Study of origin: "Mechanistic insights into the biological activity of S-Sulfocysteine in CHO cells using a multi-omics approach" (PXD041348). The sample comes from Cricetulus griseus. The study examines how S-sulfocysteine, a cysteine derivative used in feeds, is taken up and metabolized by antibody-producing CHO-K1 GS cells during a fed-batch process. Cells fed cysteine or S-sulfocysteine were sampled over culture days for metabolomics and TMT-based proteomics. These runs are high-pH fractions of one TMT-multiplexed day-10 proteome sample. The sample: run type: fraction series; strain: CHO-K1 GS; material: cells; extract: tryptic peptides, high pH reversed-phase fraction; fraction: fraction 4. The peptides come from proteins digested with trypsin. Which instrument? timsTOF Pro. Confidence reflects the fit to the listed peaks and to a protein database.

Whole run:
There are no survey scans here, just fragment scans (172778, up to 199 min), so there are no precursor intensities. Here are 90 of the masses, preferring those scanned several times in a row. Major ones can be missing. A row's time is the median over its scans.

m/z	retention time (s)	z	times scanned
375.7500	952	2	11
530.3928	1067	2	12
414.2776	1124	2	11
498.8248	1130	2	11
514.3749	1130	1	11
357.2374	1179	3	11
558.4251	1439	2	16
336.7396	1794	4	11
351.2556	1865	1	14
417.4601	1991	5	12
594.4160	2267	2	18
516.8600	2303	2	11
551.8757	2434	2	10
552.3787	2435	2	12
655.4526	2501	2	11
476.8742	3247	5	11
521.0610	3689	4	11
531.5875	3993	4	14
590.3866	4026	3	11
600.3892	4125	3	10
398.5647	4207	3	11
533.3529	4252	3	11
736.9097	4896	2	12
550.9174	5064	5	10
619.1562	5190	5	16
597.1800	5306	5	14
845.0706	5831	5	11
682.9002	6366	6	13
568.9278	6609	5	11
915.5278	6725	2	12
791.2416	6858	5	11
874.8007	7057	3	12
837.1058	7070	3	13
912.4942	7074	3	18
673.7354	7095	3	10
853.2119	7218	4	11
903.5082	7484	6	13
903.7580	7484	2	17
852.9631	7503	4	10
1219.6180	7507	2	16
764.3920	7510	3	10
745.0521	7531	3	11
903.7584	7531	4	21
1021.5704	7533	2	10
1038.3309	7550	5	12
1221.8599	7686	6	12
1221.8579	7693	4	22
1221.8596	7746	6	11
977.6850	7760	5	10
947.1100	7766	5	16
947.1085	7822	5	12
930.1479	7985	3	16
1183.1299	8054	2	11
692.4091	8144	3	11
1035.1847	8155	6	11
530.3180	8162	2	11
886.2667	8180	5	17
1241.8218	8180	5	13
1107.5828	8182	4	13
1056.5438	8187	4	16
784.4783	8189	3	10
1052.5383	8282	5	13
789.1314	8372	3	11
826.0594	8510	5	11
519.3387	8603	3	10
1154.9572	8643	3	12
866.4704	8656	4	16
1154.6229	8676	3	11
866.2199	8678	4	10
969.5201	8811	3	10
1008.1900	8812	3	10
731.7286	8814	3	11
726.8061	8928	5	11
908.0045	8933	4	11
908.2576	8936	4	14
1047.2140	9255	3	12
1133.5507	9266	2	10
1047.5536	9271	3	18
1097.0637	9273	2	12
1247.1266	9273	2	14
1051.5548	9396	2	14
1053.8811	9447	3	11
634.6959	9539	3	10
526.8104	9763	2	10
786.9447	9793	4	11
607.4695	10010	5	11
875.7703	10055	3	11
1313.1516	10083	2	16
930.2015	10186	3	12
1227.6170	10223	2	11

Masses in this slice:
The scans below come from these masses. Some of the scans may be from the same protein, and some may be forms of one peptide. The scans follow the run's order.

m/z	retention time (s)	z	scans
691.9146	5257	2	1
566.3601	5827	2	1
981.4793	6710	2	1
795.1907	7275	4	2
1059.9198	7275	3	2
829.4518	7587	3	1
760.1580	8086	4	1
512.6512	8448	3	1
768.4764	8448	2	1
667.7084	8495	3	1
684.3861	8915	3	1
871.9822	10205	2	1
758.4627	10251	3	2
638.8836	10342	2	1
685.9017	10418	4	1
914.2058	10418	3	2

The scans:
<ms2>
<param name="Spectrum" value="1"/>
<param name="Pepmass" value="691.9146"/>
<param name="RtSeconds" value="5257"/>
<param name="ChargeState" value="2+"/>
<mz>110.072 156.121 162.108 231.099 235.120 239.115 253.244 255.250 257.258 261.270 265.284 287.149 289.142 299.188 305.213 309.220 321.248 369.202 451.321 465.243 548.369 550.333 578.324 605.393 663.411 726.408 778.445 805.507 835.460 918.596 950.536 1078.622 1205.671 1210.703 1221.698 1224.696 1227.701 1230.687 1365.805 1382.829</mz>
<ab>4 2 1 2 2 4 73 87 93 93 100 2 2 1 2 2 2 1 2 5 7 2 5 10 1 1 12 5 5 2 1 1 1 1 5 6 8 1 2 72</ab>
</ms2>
Shortlist:
  (tmtpro)-C(cam)LLSGPK(tmtpro)	90%
Labelled peaks: 451.32 is y1; 548.37 is y2; 605.39 is y3; 805.51 is y5; 918.60 is y6; 465.24 is b1; 578.32 is b2; 778.45 is b4; 835.46 is b5; 550.33 is a2; 663.41 is a3; 1382.83 is precursor; 305.21 is whole tag

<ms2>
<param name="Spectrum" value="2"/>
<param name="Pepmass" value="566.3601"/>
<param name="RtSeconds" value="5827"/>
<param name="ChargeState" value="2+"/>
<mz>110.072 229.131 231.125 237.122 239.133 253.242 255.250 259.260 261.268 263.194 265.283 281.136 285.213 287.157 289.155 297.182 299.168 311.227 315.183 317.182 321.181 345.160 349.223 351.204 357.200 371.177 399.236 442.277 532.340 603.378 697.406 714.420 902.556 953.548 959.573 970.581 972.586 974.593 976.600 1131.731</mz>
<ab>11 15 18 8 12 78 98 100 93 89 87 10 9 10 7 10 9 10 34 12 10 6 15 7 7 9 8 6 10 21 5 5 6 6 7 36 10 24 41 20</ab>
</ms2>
Shortlist:
  (tmtpro)-LNALQLR	90%
Labelled peaks: 714.42 is y6; 532.34 is b2; 603.38 is b3; 399.24 is y3-NH3; 697.41 is y6-NH3

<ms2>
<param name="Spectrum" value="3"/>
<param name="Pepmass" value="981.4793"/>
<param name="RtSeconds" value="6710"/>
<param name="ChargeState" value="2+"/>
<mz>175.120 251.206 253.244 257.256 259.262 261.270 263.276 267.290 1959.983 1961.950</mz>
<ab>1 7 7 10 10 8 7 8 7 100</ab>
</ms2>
Shortlist:
  (tmtpro)-FC(cam)SFSPC(cam)IEQVQR	60%
Labelled peaks: 175.12 is y1; 1961.95 is precursor

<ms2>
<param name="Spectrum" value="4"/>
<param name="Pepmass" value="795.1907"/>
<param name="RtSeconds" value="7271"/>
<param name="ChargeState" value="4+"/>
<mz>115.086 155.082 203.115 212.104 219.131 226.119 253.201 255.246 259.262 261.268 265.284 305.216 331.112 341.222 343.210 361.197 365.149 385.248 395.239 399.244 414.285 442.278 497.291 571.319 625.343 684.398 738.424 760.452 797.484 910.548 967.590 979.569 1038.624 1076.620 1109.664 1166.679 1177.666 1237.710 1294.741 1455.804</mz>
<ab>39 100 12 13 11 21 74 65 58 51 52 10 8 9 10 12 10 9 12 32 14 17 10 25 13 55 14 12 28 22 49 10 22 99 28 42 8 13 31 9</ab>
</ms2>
Shortlist:
  (tmtpro)-HELLLGAAGAGPGAGQPQATPGALLQAGPPR	99%
Labelled peaks: 625.34 is y6; 738.42 is y7; 979.57 is y10; 1076.62 is y11; 1177.67 is y12; 442.28 is b1; 571.32 is b2; 684.40 is b3; 797.48 is b4; 399.24 is b4^2; 967.59 is b6; 1038.62 is b7; 1109.66 is b8; 1166.68 is b9; 1237.71 is b10; 1294.74 is b11; 1455.80 is y15-H2O; 155.08 is int GP; 212.10 is int GPG; 226.12 is int QP; 305.22 is whole tag

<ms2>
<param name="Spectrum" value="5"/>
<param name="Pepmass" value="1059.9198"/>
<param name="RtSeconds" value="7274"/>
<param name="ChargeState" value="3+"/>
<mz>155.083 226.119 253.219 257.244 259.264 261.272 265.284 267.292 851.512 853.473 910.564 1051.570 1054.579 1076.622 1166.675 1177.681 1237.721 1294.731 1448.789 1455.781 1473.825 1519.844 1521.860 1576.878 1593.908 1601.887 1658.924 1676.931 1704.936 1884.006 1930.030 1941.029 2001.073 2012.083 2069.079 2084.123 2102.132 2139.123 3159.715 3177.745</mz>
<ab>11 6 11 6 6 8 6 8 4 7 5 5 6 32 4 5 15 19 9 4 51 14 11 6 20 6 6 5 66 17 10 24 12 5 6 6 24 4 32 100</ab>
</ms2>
The same neutral mass as scan 4, in a different charge state and at about the same time. Recurring here: scan 4's b9, b10, b11, y11 and y12.
Shortlist:
  (tmtpro)-HELLLGAAGAGPGAGQPQATPGALLQAGPPR	90%
Labelled peaks: 851.51 is y8; 1076.62 is y11; 1177.68 is y12; 1473.83 is y15; 1601.89 is y16; 1658.92 is y17; 1884.01 is y20; 1941.03 is y21; 2012.08 is y22; 2069.08 is y23; 910.56 is b5; 1166.68 is b9; 1237.72 is b10; 1294.73 is b11; 1519.84 is b14; 1576.88 is b15; 1704.94 is b16; 1930.03 is b18; 2001.07 is b19; 2102.13 is b20; 1051.57 is b20^2; 1455.78 is y15-H2O; 2084.12 is b20-H2O; 1676.93 is a16; 3177.75 is precursor; 155.08 is int GP; 226.12 is int QP

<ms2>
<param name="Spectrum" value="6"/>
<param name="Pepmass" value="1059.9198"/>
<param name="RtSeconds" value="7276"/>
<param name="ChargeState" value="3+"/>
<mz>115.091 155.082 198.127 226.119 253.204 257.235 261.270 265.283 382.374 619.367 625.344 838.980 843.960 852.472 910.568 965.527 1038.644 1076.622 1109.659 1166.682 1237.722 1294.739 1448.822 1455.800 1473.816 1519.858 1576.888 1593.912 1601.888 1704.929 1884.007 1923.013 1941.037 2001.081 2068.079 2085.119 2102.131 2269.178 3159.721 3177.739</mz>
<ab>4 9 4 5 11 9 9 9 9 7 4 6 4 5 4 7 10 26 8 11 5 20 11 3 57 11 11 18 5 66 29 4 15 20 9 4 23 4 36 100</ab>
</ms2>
Same precursor as scan 5 and at about the same time. Shared peaks include scan 5's b16, b19, b20, y11, y15, y16, y20 and y21.
Shortlist:
  (tmtpro)-HELLLGAAGAGPGAGQPQATPGALLQAGPPR	90%
Labelled peaks: 625.34 is y6; 1076.62 is y11; 1473.82 is y15; 1601.89 is y16; 1884.01 is y20; 1941.04 is y21; 910.57 is b5; 1038.64 is b7; 1109.66 is b8; 1166.68 is b9; 1237.72 is b10; 619.37 is b10^2; 1294.74 is b11; 1448.82 is b13; 1519.86 is b14; 1576.89 is b15; 1704.93 is b16; 965.53 is b18^2; 2001.08 is b19; 2102.13 is b20; 1455.80 is y15-H2O; 1923.01 is y21-H2O; 843.96 is b16-H2O^2; 2085.12 is b20-NH3; 3177.74 is precursor; 155.08 is int GP; 226.12 is int QP

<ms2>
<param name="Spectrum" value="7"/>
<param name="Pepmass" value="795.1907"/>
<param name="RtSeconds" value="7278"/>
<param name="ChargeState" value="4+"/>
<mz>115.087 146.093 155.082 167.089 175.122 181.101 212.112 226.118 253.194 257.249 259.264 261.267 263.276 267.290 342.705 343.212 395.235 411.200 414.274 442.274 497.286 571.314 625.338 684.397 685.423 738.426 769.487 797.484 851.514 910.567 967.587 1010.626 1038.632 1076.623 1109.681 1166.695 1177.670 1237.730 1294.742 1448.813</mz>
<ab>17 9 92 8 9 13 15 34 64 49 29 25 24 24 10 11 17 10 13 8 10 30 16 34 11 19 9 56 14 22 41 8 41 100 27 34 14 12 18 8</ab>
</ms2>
The same precursor as scan 4 and at about the same time. The peaks in common include scan 4's b8, b9, b10, b11, y6, y7, y11 and y12.
Shortlist:
  (tmtpro)-HELLLGAAGAGPGAGQPQATPGALLQAGPPR	99%
Labelled peaks: 175.12 is y1; 497.29 is y5; 625.34 is y6; 738.43 is y7; 851.51 is y8; 1076.62 is y11; 1177.67 is y12; 442.27 is b1; 571.31 is b2; 684.40 is b3; 342.71 is b3^2; 797.48 is b4; 910.57 is b5; 967.59 is b6; 1038.63 is b7; 1109.68 is b8; 1166.70 is b9; 1237.73 is b10; 1294.74 is b11; 1448.81 is b13; 414.27 is a1; 769.49 is a4; 155.08 is int GP; 226.12 is int QP; 411.20 is int GQPQ

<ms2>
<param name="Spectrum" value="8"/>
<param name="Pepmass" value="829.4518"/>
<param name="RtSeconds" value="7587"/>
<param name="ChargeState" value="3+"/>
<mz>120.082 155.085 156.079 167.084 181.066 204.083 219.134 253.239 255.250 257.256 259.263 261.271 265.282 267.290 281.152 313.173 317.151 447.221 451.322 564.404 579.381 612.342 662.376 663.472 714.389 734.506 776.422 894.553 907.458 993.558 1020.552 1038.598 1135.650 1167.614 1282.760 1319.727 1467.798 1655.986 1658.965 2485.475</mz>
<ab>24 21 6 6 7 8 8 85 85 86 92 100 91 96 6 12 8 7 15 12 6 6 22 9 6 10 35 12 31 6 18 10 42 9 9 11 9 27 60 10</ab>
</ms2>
Shortlist:
  (tmtpro)-AASQNMIFPSPGSC(cam)AVLK(tmtpro)	99%
Labelled peaks: 451.32 is y1; 564.40 is y2; 663.47 is y3; 734.51 is y4; 894.55 is y5; 1038.60 is y7; 1135.65 is y8; 1319.73 is y10; 662.38 is b4; 776.42 is b5; 907.46 is b6; 1020.55 is b7; 1167.61 is b8; 120.08 is imm F

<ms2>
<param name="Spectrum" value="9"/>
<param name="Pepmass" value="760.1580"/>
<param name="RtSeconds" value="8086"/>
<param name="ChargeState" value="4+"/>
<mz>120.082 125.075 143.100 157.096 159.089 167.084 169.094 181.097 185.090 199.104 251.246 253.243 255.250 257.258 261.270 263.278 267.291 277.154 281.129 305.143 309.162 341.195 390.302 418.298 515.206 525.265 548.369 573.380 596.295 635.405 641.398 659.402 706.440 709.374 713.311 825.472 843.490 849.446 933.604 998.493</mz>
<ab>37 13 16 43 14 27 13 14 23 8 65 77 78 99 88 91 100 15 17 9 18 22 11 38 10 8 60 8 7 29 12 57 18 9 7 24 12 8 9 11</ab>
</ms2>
Shortlist:
  (tmtpro)-IPGSPSVAPTPSNTDMTFGGLASPK(tmtpro)	90%
Labelled peaks: 548.37 is y2; 635.41 is y3; 706.44 is y4; 418.30 is b1; 659.40 is b4; 843.49 is b6; 641.40 is b4-H2O; 825.47 is b6-H2O; 390.30 is a1; 515.21 is int PSNTD; 525.27 is int PGSPSV; 120.08 is imm F

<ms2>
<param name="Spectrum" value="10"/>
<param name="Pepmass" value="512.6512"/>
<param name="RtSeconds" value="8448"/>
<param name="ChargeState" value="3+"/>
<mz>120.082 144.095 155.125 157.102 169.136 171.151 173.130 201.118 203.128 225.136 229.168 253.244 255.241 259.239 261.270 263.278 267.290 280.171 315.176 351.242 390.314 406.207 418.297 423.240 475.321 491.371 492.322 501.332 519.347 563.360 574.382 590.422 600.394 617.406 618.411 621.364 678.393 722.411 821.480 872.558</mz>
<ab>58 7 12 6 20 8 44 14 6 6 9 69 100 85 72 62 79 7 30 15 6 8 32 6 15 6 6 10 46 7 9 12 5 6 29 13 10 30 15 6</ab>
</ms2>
Shortlist:
  (tmtpro)-LTVPVTVVFTR	99%
Labelled peaks: 423.24 is y3; 621.36 is y5; 722.41 is y6; 821.48 is y7; 418.30 is b1; 519.35 is b2; 618.41 is b3; 406.21 is y3-NH3; 501.33 is b2-H2O; 600.39 is b3-H2O; 590.42 is a3; 120.08 is imm F

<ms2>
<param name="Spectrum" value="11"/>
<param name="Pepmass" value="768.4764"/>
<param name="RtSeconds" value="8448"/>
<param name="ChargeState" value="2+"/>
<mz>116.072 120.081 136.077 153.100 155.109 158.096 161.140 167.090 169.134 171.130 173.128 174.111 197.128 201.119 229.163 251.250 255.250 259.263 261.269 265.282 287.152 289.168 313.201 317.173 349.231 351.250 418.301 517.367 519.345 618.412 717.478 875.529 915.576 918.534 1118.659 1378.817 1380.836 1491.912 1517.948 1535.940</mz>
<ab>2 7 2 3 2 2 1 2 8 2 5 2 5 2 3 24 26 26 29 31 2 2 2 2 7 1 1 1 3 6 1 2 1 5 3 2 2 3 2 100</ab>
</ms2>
The same neutral mass as scan 10, in a different charge state and at about the same time. Recurring here: that scan's b1, b2 and b3.
Shortlist:
  (tmtpro)-LTVPVTVVFTR	90%
Labelled peaks: 918.53 is y8; 1118.66 is y10; 418.30 is b1; 519.35 is b2; 618.41 is b3; 915.58 is b6; 1535.94 is precursor; 120.08 is imm F

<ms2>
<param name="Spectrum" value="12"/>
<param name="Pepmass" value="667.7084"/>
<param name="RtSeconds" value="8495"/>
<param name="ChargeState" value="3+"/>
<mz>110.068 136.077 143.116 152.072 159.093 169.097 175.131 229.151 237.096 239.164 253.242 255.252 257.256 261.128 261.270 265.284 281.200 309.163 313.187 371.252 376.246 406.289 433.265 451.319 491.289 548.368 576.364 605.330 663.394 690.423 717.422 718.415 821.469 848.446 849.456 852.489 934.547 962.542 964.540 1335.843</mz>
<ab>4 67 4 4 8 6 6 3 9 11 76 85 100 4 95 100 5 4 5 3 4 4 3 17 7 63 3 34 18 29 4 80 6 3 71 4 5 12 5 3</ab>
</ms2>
Shortlist:
  (tmtpro)-WGGIMIYNVDPK(tmtpro)	99%
Labelled peaks: 451.32 is y1; 548.37 is y2; 663.39 is y3; 491.29 is b1; 605.33 is b3; 718.42 is b4; 849.46 is b5; 962.54 is b6; 690.42 is a4; 934.55 is a6; 136.08 is imm Y; 159.09 is imm W

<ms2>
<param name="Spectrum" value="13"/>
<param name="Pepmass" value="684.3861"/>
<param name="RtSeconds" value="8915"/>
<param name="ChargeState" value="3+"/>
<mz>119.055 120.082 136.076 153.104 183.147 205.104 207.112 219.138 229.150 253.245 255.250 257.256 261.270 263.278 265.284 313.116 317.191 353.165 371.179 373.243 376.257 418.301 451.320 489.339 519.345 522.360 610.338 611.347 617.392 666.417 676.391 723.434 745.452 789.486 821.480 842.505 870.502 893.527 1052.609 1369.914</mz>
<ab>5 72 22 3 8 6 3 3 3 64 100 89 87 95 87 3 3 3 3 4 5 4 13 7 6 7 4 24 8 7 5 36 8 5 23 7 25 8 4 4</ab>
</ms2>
Shortlist:
  (tmtpro)-ITFGFISC(cam)PIC(cam)K(tmtpro)	99%
Labelled peaks: 451.32 is y1; 611.35 is y2; 821.48 is y4; 418.30 is b1; 519.35 is b2; 666.42 is b3; 723.43 is b4; 870.50 is b5; 1052.61 is b7-H2O; 842.51 is a5; 120.08 is imm F

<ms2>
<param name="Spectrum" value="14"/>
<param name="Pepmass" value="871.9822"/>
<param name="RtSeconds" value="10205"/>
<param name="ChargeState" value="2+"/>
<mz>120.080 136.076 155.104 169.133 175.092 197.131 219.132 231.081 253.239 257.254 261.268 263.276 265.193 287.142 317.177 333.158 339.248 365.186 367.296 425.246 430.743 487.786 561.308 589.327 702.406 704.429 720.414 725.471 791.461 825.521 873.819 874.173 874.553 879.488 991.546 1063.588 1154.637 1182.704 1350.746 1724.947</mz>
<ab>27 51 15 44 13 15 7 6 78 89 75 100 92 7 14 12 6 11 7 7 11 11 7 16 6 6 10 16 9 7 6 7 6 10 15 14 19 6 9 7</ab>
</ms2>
Shortlist:
  (tmtpro)-LGSSAASLYPVLNF	60%
Labelled peaks: 589.33 is y5; 720.41 is b5; 791.46 is b6; 991.55 is b8; 1154.64 is b9; 1350.75 is b11; 702.41 is b5-H2O; 120.08 is imm F; 136.08 is imm Y

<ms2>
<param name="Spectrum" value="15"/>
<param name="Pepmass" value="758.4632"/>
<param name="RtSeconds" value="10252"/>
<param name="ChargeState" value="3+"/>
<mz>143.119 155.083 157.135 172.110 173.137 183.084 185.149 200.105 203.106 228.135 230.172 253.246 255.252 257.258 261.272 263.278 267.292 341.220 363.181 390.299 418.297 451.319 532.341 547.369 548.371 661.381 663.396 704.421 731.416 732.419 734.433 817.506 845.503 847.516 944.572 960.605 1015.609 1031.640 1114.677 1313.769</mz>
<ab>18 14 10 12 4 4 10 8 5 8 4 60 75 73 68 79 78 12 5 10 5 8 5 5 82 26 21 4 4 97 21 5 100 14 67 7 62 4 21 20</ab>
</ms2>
Shortlist:
  (tmtpro)-INEAIVAVQAIIADPK(tmtpro)	99%
Labelled peaks: 451.32 is y1; 548.37 is y2; 663.40 is y3; 734.43 is y4; 847.52 is y5; 960.61 is y6; 1031.64 is y7; 418.30 is b1; 532.34 is b2; 661.38 is b3; 732.42 is b4; 845.50 is b5; 944.57 is b6; 1015.61 is b7; 1114.68 is b8; 1313.77 is b10; 390.30 is a1; 704.42 is a4; 817.51 is a5; 228.14 is int VQ

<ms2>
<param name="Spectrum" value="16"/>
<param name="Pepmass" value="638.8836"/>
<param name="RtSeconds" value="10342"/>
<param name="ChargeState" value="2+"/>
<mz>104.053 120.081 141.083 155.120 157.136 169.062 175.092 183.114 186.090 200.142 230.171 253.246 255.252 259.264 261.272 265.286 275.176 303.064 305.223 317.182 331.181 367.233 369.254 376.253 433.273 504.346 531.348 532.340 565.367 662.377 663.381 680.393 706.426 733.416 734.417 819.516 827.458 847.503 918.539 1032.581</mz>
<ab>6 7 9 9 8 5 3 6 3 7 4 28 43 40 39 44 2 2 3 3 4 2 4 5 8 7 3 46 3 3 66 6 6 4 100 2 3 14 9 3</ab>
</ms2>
Shortlist:
  (tmtpro)-AGVMALANLL	99%
Labelled peaks: 376.25 is b1; 433.27 is b2; 532.34 is b3; 663.38 is b4; 734.42 is b5; 847.50 is b6; 918.54 is b7; 1032.58 is b8; 504.35 is a3; 706.43 is a5; 104.05 is imm M

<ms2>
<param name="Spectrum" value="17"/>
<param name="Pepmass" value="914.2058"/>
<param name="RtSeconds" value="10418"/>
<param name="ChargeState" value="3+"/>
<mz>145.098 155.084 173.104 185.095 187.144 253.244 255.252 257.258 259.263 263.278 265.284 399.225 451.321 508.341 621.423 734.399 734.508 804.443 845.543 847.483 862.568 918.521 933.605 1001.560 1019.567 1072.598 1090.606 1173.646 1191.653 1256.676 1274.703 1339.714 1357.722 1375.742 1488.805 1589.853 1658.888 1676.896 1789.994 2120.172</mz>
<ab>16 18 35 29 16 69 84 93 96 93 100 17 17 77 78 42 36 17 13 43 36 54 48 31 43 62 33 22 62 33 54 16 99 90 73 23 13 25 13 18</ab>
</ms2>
Shortlist:
  (tmtpro)-SVENLATATTTLTSLAQLLGK(tmtpro)	99%
Labelled peaks: 451.32 is y1; 508.34 is y2; 621.42 is y3; 734.51 is y4; 862.57 is y5; 933.61 is y6; 734.40 is b4; 847.48 is b5; 918.52 is b6; 1019.57 is b7; 1090.61 is b8; 1191.65 is b9; 2120.17 is b18; 845.54 is y5-NH3; 1001.56 is b7-H2O; 1072.60 is b8-H2O; 1173.65 is b9-H2O; 1375.74 is b11-H2O; 1676.90 is b14-H2O; 1789.99 is b15-H2O

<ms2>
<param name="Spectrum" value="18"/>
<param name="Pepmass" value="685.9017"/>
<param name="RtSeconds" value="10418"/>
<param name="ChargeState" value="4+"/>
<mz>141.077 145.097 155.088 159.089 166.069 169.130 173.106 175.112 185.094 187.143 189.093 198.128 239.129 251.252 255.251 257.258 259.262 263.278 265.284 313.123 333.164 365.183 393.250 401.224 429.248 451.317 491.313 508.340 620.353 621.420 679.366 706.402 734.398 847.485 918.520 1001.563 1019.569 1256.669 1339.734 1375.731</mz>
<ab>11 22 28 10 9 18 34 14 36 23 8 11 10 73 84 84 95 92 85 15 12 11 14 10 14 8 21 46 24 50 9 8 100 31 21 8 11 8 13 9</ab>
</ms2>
The same neutral mass as scan 17, at another charge and at about the same time. The peaks in common include scan 17's b4, b5, b6, b7, y1, y2 and y3.
Shortlist:
  (tmtpro)-SVENLATATTTLTSLAQLLGK(tmtpro)	90%
Labelled peaks: 451.32 is y1; 508.34 is y2; 621.42 is y3; 491.31 is b2; 620.35 is b3; 734.40 is b4; 847.49 is b5; 918.52 is b6; 1019.57 is b7; 1001.56 is b7-H2O; 1375.73 is b11-H2O; 706.40 is a4

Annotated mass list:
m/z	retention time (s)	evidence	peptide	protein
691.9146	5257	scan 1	(tmtpro)-C(cam)LLSGPK(tmtpro)	Pigs
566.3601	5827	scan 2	(tmtpro)-LNALQLR	Pigs
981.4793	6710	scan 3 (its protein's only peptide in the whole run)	(tmtpro)-FC(cam)SFSPC(cam)IEQVQR (uncertain)	Trmt61a, if the peptide is right (rests on one peptide)
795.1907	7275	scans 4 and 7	(tmtpro)-HELLLGAAGAGPGAGQPQATPGALLQAGPPR	Snrnp40
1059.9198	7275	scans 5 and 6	(tmtpro)-HELLLGAAGAGPGAGQPQATPGALLQAGPPR	Snrnp40
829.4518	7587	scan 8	(tmtpro)-AASQNMIFPSPGSC(cam)AVLK(tmtpro)	Mycbp2
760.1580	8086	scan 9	(tmtpro)-IPGSPSVAPTPSNTDMTFGGLASPK(tmtpro)	Mycbp2
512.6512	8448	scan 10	(tmtpro)-LTVPVTVVFTR	Pigs
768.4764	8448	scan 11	(tmtpro)-LTVPVTVVFTR	Pigs
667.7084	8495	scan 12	(tmtpro)-WGGIMIYNVDPK(tmtpro)	Pigs
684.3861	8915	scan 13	(tmtpro)-ITFGFISC(cam)PIC(cam)K(tmtpro)	Mycbp2
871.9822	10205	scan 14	(tmtpro)-LGSSAASLYPVLNF (uncertain)	Pigs, if the peptide is right
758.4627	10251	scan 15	(tmtpro)-INEAIVAVQAIIADPK(tmtpro)	Rtraf
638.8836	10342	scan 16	(tmtpro)-AGVMALANLL	Rtraf
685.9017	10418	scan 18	(tmtpro)-SVENLATATTTLTSLAQLLGK(tmtpro)	Pigs
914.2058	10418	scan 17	(tmtpro)-SVENLATATTTLTSLAQLLGK(tmtpro)	Pigs

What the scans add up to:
- Scans 1, 2, 10, 11, 12, 17 and 18: 5 peptides of GPI transamidase component PIG-S (Pigs, G3IK45). These scans cover residues 54-71, 356-367, 408-414 and 431-451 of its 555 residues. Scan 14 may belong here too.
- Scans 8, 9 and 13: 3 peptides of E3 ubiquitin-protein ligase MYCBP2 (Mycbp2, A0A8C2QK97). These scans cover residues 2343-2367, 3266-3283 and 4553-4564 of its 4763 residues.
- Scans 15 and 16: 2 peptides of RNA transcription, translation and transport factor protein (Rtraf, A0A061IJD8). These scans cover residues 132-141 and 219-234 of its 244 residues.